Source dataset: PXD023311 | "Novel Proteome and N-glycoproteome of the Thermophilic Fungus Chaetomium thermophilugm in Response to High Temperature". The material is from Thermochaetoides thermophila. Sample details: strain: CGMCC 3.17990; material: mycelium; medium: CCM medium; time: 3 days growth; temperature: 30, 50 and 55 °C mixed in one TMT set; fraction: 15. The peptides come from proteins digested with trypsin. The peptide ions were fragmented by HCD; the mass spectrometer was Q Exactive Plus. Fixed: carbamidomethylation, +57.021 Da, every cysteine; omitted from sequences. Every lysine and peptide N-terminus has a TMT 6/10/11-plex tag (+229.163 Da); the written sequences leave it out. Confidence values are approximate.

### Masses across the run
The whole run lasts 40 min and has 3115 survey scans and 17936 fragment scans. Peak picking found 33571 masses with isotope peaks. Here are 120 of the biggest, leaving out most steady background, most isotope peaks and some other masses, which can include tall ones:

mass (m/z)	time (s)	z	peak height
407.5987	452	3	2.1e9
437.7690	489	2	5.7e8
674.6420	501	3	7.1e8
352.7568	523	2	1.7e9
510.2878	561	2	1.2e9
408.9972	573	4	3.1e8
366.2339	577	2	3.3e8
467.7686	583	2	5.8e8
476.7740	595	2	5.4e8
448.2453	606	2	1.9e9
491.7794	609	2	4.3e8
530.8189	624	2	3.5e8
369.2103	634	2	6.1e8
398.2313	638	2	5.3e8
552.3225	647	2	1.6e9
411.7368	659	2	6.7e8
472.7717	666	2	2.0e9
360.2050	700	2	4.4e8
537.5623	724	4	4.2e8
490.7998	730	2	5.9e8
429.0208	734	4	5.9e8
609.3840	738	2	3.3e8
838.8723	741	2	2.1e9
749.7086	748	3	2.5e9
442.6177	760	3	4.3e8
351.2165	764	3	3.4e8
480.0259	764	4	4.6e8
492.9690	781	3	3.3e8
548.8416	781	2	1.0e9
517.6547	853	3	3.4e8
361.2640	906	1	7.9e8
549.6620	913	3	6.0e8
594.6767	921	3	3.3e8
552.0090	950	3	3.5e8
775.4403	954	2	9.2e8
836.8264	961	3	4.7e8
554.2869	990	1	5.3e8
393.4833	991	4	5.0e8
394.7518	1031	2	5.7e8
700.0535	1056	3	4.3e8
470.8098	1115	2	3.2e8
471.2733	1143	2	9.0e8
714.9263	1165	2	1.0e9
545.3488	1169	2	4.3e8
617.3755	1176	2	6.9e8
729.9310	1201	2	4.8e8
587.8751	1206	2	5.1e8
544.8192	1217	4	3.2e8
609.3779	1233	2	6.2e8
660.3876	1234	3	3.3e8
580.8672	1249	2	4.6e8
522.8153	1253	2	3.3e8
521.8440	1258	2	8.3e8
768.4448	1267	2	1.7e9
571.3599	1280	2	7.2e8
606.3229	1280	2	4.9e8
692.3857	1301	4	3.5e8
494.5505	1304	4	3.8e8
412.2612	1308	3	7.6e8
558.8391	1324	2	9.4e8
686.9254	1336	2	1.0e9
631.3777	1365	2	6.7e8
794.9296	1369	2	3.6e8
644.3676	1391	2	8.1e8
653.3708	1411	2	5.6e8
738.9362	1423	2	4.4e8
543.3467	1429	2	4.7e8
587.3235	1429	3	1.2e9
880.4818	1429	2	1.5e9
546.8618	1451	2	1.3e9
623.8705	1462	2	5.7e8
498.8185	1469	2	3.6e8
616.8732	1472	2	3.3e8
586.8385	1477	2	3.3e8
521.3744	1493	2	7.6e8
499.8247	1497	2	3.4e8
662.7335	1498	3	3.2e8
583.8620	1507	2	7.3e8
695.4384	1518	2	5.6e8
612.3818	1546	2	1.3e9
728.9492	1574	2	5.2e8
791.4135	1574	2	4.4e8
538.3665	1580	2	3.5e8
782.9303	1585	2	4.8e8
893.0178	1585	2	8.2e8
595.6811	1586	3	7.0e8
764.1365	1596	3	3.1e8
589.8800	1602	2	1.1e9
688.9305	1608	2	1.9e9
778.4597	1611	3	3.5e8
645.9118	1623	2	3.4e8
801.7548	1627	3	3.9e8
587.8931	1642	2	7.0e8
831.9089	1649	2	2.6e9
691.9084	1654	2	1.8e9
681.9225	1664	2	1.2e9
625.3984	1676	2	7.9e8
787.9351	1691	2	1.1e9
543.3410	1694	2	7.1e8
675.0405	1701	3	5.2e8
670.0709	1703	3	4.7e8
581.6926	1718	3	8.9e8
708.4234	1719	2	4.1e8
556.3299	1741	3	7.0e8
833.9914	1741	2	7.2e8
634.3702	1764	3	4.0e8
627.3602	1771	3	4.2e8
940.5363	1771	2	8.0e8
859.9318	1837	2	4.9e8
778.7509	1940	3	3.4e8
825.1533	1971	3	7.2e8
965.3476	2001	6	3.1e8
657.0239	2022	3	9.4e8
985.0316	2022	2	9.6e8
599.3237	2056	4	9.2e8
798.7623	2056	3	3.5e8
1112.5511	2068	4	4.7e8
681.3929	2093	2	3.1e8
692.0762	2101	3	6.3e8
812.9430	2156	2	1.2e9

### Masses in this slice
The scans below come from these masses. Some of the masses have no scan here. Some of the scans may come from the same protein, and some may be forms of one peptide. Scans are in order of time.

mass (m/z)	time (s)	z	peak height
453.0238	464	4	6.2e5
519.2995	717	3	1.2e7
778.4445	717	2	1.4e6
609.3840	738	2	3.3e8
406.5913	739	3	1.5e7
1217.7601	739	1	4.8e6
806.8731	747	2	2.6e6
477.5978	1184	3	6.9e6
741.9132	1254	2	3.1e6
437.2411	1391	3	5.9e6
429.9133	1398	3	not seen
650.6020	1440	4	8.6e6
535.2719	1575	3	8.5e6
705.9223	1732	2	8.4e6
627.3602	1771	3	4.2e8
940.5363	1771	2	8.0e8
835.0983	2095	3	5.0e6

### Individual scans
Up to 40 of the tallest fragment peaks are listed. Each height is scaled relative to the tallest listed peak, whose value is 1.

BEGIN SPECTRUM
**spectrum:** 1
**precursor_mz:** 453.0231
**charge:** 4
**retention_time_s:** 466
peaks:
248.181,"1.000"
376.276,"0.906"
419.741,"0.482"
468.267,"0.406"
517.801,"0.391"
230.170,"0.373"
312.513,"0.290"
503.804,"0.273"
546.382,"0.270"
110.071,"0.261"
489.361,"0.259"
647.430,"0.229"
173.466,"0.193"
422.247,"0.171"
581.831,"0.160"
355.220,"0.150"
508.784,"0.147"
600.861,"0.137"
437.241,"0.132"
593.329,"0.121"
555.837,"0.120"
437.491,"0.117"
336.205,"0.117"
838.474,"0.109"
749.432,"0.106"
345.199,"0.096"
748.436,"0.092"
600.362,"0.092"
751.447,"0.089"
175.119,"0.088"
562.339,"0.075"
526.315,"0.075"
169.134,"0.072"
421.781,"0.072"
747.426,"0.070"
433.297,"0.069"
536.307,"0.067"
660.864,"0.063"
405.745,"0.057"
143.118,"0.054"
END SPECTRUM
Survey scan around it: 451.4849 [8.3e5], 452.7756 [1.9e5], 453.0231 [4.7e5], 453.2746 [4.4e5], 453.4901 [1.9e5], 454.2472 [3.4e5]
Rank 1: RSVHEPVQTGLK
Conf.: 99%
Protein: ATP synthase subunit alpha (CTHT_0073120, G0SHR7, Chaetomium thermophilum)
Peaks accounted for:
376.28 y1 +K
489.36 y2 +L
546.38 y3 +G
647.43 y4 +T
355.22 b4 2+
838.47 b5 +E
419.74 b5 2+
468.27 b6 2+ +P
312.51 b6 3+
517.80 b7 2+ +V
581.83 b8 2+ +Q
660.86 b10 2+ +TG
110.07 H immonium
230.17 intact tag

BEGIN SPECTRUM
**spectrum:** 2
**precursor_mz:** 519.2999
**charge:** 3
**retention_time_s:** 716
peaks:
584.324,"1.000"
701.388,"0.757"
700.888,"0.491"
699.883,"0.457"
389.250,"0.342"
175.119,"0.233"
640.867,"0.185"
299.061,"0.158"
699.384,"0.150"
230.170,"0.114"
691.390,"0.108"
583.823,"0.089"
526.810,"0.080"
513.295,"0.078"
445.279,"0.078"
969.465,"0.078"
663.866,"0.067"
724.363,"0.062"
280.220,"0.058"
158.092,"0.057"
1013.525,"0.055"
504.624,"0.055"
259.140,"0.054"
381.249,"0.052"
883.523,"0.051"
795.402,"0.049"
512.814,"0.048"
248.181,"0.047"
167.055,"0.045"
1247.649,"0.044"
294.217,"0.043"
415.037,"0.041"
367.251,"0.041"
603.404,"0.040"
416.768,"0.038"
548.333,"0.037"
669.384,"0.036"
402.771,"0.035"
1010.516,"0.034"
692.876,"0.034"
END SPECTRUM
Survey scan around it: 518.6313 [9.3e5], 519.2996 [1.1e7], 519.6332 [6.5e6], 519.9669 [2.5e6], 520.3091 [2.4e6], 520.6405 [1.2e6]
Rank 1: KSSAGYDLTR
Conf.: 99%
Protein: D-lactate dehydrogenase (cytochrome) (CTHT_0073400, G0SHU4, Chaetomium thermophilum)
Peaks accounted for:
175.12 y1 +R
389.25 y3 +LT
724.36 y6 +GYD
795.40 y7 +A
969.47 y9 +SS
294.22 b1 2+ +K
381.25 b3 2+ +SS
416.77 b4 2+ +A
445.28 b5 2+ +G
526.81 b6 2+ +Y
584.32 b7 2+ +D
640.87 b8 2+ +L
691.39 b9 2+ +T
158.09 y1-NH3
259.14 y2-NH3
513.30 precursor-H2O 3+
230.17 intact tag

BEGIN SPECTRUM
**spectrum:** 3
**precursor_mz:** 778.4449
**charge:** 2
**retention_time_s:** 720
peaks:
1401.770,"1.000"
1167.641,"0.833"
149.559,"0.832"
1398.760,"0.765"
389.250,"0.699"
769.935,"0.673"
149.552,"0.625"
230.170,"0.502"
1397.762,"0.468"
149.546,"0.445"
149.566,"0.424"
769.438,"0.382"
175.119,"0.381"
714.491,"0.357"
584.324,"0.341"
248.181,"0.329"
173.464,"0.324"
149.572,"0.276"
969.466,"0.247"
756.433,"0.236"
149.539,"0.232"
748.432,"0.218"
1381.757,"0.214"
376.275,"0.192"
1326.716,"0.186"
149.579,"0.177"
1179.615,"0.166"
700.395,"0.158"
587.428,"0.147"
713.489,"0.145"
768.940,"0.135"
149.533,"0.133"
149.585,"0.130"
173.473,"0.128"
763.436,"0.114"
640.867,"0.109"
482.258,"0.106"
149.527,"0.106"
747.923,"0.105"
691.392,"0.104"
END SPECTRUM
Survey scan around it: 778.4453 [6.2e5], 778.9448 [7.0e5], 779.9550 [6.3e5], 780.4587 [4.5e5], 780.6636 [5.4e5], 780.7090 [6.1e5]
Same neutral mass as scan 2, at another charge and at about the same time. The peaks in common include that scan's b7 2+, b8 2+, b9 2+, y1, y3 and y9.
Rank 1: KSSAGYDLTR
Conf.: 90%
Protein: D-lactate dehydrogenase (cytochrome) (CTHT_0073400, G0SHU4, Chaetomium thermophilum)
Peaks accounted for:
175.12 y1 +R
389.25 y3 +LT
969.47 y9
587.43 b1 +K
1167.64 b7
584.32 b7 2+
640.87 b8 2+ +L
691.39 b9 2+ +T
769.44 precursor-H2O 2+
769.94 precursor-NH3 2+
230.17 intact tag

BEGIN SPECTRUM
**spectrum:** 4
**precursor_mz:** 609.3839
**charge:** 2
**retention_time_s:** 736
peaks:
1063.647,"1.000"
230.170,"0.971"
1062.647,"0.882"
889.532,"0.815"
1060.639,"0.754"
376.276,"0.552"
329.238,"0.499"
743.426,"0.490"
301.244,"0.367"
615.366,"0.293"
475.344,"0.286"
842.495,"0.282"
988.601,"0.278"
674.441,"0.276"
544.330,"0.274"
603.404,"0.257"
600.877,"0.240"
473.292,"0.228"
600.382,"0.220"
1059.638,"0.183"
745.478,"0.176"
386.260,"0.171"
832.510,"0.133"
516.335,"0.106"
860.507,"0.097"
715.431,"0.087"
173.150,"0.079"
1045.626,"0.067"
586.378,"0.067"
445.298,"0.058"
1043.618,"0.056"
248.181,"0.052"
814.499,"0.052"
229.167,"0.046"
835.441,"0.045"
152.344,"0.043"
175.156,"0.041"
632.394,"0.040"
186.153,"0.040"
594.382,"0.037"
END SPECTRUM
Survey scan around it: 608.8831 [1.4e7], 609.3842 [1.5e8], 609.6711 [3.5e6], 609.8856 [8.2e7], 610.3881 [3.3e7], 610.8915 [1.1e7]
Rank 1: VGSAAQVK
Conf.: 99%
Protein: ATP synthase subunit alpha (CTHT_0073120, G0SHR7, Chaetomium thermophilum)
Peaks accounted for:
376.28 y1 +K
475.34 y2 +V
603.40 y3 +Q
674.44 y4 +A
745.48 y5 +A
832.51 y6 +S
889.53 y7 +G
329.24 b1 +V
386.26 b2 +G
473.29 b3 +S
544.33 b4 +A
615.37 b5 +A
743.43 b6 +Q
842.50 b7 +V
586.38 y3-NH3
814.50 y6-H2O
301.24 a1
445.30 a3
516.34 a4
715.43 a6
600.38 precursor-H2O 2+
600.88 precursor-NH3 2+
230.17 intact tag

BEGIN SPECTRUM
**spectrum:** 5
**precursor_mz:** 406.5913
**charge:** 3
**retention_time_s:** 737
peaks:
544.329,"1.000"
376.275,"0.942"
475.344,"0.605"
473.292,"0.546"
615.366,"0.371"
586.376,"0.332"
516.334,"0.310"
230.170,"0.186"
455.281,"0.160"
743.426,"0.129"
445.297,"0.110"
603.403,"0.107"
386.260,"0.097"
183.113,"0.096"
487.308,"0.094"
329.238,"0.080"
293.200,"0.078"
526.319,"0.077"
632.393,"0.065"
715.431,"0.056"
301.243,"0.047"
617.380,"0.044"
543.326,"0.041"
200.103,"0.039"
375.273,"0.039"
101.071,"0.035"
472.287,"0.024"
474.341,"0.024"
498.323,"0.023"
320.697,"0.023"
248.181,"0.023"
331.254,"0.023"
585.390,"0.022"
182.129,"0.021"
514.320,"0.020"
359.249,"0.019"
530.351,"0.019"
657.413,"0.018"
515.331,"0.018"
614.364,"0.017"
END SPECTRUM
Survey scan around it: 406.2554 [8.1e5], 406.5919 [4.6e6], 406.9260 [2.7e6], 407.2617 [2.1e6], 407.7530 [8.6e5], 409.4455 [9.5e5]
The same neutral mass as scan 4, in a different charge state and at about the same time. Recurring here: scan 4's b2, b3, b4, b5, b6, y1, y2 and y3.
Rank 1: VGSAAQVK
Conf.: 99%
Protein: ATP synthase subunit alpha (CTHT_0073120, G0SHR7, Chaetomium thermophilum)
Peaks accounted for:
376.28 y1 +K
475.34 y2 +V
603.40 y3 +Q
329.24 b1 +V
386.26 b2 +G
473.29 b3 +S
544.33 b4 +A
615.37 b5 +A
743.43 b6 +Q
359.25 y1-NH3
585.39 y3-H2O
586.38 y3-NH3
657.41 y4-NH3
455.28 b3-H2O
526.32 b4-H2O
301.24 a1
445.30 a3
516.33 a4
715.43 a6
200.10 int. AQ
101.07 Q immonium
230.17 intact tag

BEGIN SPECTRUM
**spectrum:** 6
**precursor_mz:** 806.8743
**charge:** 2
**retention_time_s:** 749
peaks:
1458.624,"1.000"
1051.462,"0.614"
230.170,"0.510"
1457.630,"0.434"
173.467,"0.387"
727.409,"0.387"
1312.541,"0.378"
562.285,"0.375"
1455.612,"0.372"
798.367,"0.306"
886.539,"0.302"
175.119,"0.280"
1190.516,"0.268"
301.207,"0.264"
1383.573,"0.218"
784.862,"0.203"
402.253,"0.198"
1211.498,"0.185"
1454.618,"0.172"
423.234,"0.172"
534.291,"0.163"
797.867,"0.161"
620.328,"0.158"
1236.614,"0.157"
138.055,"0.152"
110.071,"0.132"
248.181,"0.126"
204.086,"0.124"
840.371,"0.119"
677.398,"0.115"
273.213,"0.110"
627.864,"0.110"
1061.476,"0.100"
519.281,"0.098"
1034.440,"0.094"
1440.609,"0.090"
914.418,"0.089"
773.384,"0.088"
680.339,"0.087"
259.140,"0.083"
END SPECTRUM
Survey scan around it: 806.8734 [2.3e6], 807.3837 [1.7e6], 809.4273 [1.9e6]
Rank 1: no confident match

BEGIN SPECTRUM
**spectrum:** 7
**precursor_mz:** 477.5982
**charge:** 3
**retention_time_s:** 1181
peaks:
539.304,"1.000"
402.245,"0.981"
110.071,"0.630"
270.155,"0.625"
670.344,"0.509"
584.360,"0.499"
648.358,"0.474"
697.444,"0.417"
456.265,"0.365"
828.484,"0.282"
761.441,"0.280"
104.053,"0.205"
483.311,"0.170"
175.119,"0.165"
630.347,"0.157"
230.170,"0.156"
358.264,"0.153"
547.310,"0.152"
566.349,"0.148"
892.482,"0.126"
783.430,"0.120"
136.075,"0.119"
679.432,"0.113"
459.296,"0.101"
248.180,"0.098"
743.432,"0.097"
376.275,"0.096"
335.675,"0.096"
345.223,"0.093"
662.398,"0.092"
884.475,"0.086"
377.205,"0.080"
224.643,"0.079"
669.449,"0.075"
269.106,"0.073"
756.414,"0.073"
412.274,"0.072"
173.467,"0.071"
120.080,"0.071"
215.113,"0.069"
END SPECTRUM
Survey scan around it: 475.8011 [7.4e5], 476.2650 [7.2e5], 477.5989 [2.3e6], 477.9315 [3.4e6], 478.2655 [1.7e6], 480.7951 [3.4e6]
Rank 1: M[Oxidation]VATLMHGLGR
Conf.: 99%
Protein: acetyl-CoA C-acyltransferase (CTHT_0045020, G0S994, Chaetomium thermophilum)
Peaks accounted for:
175.12 y1 +R
345.22 y3 +LG
402.25 y4 +G
539.30 y5 +H
270.16 y5 2+
670.34 y6 +M
335.68 y6 2+
783.43 y7 +L
884.48 y8 +T
377.21 b1 +M[Oxidation]
547.31 b3 +VA
648.36 b4 +T
761.44 b5 +L
892.48 b6 +M
215.11 y2-NH3
412.27 b2-CH4SO
483.31 b3-CH4SO
584.36 b4-CH4SO
630.35 b4-H2O
697.44 b5-CH4SO
743.43 b5-H2O
828.48 b6-CH4SO
456.27 precursor-CH4SO 3+
269.11 int. MH
104.05 M immonium
110.07 H immonium
230.17 intact tag

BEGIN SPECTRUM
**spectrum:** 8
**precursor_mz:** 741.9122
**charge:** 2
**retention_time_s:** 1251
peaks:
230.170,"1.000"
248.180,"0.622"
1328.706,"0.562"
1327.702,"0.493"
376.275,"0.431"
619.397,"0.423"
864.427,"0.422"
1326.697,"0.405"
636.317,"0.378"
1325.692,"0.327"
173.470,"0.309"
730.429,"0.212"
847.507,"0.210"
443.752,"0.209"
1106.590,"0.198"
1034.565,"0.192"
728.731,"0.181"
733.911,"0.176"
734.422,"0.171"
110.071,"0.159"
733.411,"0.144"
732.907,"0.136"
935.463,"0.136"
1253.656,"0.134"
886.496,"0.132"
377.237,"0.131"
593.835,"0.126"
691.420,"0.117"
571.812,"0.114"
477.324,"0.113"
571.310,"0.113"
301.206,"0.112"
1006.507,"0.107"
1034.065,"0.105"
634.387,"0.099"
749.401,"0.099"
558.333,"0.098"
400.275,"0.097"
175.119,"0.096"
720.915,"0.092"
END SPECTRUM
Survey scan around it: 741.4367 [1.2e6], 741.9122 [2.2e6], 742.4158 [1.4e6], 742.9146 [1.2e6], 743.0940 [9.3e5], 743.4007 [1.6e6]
Rank 1: FGSDLDAATK
Conf.: 99%
Protein: ATP synthase subunit alpha (CTHT_0073120, G0SHR7, Chaetomium thermophilum)
Peaks accounted for:
376.28 y1 +K
477.32 y2 +T
619.40 y4 +AA
734.42 y5 +D
847.51 y6 +L
1106.59 y9 +GSD
377.24 b1 +F
636.32 b4 +GSD
749.40 b5 +L
864.43 b6 +D
935.46 b7 +A
1006.51 b8 +A
732.91 precursor-H2O 2+
230.17 intact tag
733.41 precursor-H2O 2+ 13C
733.91 precursor-H2O 2+ 13C2

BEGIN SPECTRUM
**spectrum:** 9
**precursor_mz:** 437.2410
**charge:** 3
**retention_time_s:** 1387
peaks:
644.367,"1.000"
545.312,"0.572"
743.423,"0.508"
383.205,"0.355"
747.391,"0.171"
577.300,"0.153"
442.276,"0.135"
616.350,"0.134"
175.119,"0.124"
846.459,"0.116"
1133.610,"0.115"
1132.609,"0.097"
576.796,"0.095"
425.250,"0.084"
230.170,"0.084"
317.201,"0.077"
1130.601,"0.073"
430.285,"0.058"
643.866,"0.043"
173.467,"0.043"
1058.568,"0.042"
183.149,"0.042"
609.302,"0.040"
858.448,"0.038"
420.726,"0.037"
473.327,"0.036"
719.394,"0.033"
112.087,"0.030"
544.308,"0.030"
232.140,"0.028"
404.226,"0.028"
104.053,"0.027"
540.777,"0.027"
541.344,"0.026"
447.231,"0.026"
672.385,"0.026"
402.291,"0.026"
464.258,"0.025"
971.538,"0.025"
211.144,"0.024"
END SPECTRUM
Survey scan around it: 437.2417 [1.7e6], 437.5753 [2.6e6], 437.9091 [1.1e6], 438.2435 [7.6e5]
Rank 1: unassigned

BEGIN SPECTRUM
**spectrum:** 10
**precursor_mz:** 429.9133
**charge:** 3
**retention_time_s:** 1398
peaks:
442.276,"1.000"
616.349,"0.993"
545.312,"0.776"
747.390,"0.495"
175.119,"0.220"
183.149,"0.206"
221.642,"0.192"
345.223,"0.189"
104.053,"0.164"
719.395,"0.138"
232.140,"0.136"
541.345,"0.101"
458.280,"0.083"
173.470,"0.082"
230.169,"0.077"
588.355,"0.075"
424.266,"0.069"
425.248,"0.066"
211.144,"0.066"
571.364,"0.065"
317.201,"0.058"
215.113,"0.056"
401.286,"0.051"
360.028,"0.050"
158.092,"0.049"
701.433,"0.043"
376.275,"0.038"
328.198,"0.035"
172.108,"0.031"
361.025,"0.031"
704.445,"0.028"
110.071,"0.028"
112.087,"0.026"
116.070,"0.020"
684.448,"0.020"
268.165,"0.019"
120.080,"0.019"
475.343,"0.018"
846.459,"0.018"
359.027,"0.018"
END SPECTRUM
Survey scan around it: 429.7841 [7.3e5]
Rank 1: SIDAMVPIGR
Conf.: 99%
Protein: ATP synthase subunit alpha (CTHT_0073120, G0SHR7, Chaetomium thermophilum)
Peaks accounted for:
175.12 y1 +R
232.14 y2 +G
345.22 y3 +I
442.28 y4 +P
221.64 y4 2+
541.35 y5 +V
317.20 b1 +S
545.31 b3 +ID
616.35 b4 +A
747.39 b5 +M
846.46 b6 +V
158.09 y1-NH3
215.11 y2-NH3
328.20 y3-NH3
424.27 y4-H2O
425.25 y4-NH3
588.36 a4
719.40 a5
183.15 int. PI-CO
211.14 int. PI
268.17 int. PIG
104.05 M immonium
112.09 R-NH3 immonium
230.17 intact tag

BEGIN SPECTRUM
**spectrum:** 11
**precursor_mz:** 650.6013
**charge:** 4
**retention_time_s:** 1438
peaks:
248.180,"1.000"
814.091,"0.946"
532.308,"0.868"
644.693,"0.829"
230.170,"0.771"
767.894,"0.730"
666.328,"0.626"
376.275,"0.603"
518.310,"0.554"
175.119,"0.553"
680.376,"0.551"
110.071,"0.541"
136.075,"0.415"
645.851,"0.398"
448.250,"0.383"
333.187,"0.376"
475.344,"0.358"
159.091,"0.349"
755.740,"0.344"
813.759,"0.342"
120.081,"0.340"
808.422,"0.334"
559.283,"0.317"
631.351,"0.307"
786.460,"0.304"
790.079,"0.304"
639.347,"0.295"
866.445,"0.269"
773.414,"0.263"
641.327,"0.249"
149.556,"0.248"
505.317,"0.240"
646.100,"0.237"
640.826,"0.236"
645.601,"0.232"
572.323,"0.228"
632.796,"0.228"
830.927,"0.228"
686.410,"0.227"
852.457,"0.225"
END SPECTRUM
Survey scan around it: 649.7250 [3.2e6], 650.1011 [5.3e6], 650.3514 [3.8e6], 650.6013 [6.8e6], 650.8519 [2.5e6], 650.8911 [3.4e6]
Rank 1: unidentified

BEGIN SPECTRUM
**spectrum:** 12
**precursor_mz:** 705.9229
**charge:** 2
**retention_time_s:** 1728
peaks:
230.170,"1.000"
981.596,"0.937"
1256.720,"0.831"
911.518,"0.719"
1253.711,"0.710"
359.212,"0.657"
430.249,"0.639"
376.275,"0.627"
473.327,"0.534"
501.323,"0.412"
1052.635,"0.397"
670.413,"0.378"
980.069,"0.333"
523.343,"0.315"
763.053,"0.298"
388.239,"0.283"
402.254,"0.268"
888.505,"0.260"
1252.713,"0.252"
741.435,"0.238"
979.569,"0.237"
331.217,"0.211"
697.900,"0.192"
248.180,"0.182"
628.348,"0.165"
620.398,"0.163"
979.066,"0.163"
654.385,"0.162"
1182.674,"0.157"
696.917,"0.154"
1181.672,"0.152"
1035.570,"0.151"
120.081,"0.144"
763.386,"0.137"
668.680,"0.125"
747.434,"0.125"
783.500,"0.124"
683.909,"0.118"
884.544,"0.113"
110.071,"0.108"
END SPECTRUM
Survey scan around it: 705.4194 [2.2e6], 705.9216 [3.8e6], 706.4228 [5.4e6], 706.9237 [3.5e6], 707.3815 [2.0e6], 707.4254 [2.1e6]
Rank 1: EAPTIFFK
Conf.: 60%
Runners-up: EAPTLFFK (prob. 35%)
These differ only by I and L, which have the same mass.
Protein: D-lactate dehydrogenase (cytochrome) (CTHT_0073400, G0SHU4, Chaetomium thermophilum)
Peaks accounted for, assuming the first:
376.28 y1 +K
523.34 y2 +F
670.41 y3 +F
783.50 y4 +I
884.54 y5 +T
981.60 y6 +P
1052.64 y7 +A
359.21 b1 +E
430.25 b2 +A
628.35 b4 +PT
741.44 b5 +I
888.51 b6 +F
1035.57 b7 +F
331.22 a1
402.25 a2
696.92 precursor-H2O 2+
120.08 F immonium
230.17 intact tag

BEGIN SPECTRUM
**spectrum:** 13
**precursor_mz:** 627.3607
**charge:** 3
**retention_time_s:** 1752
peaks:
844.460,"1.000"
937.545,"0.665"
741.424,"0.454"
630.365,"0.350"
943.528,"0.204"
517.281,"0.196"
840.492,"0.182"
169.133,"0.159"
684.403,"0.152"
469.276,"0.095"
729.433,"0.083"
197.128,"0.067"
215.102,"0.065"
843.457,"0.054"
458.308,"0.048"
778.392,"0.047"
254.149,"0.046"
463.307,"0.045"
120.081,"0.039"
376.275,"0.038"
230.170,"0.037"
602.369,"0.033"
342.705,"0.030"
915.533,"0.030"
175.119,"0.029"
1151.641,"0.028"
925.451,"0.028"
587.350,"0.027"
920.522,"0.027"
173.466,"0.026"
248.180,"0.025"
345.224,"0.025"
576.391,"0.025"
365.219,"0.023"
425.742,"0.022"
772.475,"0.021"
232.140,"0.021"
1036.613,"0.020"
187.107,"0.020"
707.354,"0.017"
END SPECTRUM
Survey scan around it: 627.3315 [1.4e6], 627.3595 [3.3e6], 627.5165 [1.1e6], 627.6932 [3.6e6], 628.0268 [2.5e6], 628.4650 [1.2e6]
Rank 1: TGEIVDVPVGPELLGR
Conf.: 99%
Protein: ATP synthase subunit alpha (CTHT_0073120, G0SHR7, Chaetomium thermophilum)
Peaks accounted for:
175.12 y1 +R
232.14 y2 +G
345.22 y3 +L
458.31 y4 +L
587.35 y5 +E
684.40 y6 +P
342.71 y6 2+
741.42 y7 +G
840.49 y8 +V
937.55 y9 +P
469.28 y9 2+
1036.61 y10 +V
1151.64 y11 +D
517.28 b3 +TGE
630.37 b4 +I
729.43 b5 +V
844.46 b6 +D
943.53 b7 +V
920.52 y9-NH3
602.37 a4
915.53 a7
169.13 int. VP-CO
187.11 int. VD-CO
197.13 int. VP
215.10 int. VD
254.15 int. PVG
230.17 intact tag

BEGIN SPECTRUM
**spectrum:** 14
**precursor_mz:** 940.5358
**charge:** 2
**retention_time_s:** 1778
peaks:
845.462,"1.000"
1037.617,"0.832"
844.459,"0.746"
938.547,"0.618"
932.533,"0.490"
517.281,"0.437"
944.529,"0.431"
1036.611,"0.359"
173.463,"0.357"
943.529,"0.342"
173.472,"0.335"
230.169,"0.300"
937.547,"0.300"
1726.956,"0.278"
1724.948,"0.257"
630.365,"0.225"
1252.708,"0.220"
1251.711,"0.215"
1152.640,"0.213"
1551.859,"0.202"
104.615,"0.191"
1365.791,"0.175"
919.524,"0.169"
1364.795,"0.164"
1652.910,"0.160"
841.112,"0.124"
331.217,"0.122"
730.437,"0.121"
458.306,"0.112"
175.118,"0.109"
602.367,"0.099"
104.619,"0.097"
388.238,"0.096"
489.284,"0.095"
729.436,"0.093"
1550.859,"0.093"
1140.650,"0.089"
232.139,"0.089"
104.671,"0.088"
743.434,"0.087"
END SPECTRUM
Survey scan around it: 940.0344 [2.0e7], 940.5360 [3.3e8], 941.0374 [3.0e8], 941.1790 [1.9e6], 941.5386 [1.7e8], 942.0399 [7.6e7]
The same neutral mass as scan 13, at another charge and at about the same time. Shared peaks include that scan's b5, b6, b7, y1, y2, y4, y9 and y10.
Rank 1: TGEIVDVPVGPELLGR
Conf.: 99%
Protein: ATP synthase subunit alpha (CTHT_0073120, G0SHR7, Chaetomium thermophilum)
Peaks accounted for:
175.12 y1 +R
232.14 y2 +G
458.31 y4 +LL
937.55 y9
1036.61 y10 +V
331.22 b1 +T
388.24 b2 +G
517.28 b3 +E
630.37 b4 +I
729.44 b5 +V
844.46 b6 +D
943.53 b7 +V
919.52 y9-H2O
489.28 a3
602.37 a4
230.17 intact tag

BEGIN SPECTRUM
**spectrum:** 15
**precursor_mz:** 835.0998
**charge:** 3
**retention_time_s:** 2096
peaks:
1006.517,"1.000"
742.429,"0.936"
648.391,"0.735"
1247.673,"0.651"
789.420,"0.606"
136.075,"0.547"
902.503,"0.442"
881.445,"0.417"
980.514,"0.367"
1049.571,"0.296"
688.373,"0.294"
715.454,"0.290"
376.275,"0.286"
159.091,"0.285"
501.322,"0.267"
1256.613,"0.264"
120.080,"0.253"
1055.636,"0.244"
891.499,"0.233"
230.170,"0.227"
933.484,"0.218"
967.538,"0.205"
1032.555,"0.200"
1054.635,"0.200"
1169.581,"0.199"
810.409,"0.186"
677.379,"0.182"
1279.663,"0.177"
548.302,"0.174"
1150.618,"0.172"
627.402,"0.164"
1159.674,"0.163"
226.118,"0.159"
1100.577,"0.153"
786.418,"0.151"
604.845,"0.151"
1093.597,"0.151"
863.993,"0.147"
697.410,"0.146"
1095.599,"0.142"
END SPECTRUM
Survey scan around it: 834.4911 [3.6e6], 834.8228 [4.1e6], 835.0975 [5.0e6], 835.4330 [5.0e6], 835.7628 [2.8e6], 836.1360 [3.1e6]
Rank 1: VTAFWGDYSPTFLTNALQSR
Conf.: 99%
Protein: Acyltransferase MbtK/IucB-like conserved domain-containing protein (CTHT_0021050, G0S3H4, Chaetomium thermophilum)
Peaks accounted for:
688.37 y6
789.42 y7 +T
902.50 y8 +L
1049.57 y9 +F
1150.62 y10 +T
1247.67 y11 +P
501.32 b3 +VTA
648.39 b4 +F
891.50 b6 +WG
1006.52 b7 +D
1169.58 b8 +Y
1256.61 b9 +S
1032.56 y9-NH3
120.08 F immonium
136.08 Y immonium
159.09 W immonium
230.17 intact tag

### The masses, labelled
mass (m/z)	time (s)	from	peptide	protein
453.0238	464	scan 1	RSVHEPVQTGLK	ATP synthase subunit alpha (G0SHR7)
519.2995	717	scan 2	KSSAGYDLTR	D-lactate dehydrogenase (cytochrome) (G0SHU4)
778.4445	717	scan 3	KSSAGYDLTR	D-lactate dehydrogenase (cytochrome) (G0SHU4)
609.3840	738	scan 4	VGSAAQVK	ATP synthase subunit alpha (G0SHR7)
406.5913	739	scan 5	VGSAAQVK	ATP synthase subunit alpha (G0SHR7)
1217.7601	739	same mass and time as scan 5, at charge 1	VGSAAQVK	ATP synthase subunit alpha (G0SHR7)
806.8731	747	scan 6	unassigned	-
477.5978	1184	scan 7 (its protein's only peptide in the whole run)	M[Oxidation]VATLMHGLGR	acetyl-CoA C-acyltransferase (G0S994) (rests on one peptide)
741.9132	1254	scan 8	FGSDLDAATK	ATP synthase subunit alpha (G0SHR7)
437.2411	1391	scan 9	unassigned	-
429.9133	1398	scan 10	SIDAMVPIGR	ATP synthase subunit alpha (G0SHR7)
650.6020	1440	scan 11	unassigned	-
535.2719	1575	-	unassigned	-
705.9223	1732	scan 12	EAPTIFFK (I or L uncertain)	D-lactate dehydrogenase (cytochrome) (G0SHU4)
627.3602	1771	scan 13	TGEIVDVPVGPELLGR	ATP synthase subunit alpha (G0SHR7)
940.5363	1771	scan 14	TGEIVDVPVGPELLGR	ATP synthase subunit alpha (G0SHR7)
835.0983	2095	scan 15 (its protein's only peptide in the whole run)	VTAFWGDYSPTFLTNALQSR	Acyltransferase MbtK/IucB-like conserved domain-containing protein (G0S3H4) (rests on one peptide)

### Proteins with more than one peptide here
- Scans 1, 4, 5, 8, 10, 13 and 14: 5 peptides of ATP synthase subunit alpha (CTHT_0073120, G0SHR7, Chaetomium thermophilum). These scans cover residues 132-147, 181-202, 415-422 and 447-456 of its 552 residues.
- Scans 2, 3 and 12: 2 peptides of D-lactate dehydrogenase (cytochrome) (CTHT_0073400, G0SHU4, Chaetomium thermophilum). These scans cover residues 325-334 and 413-420 of its 611 residues.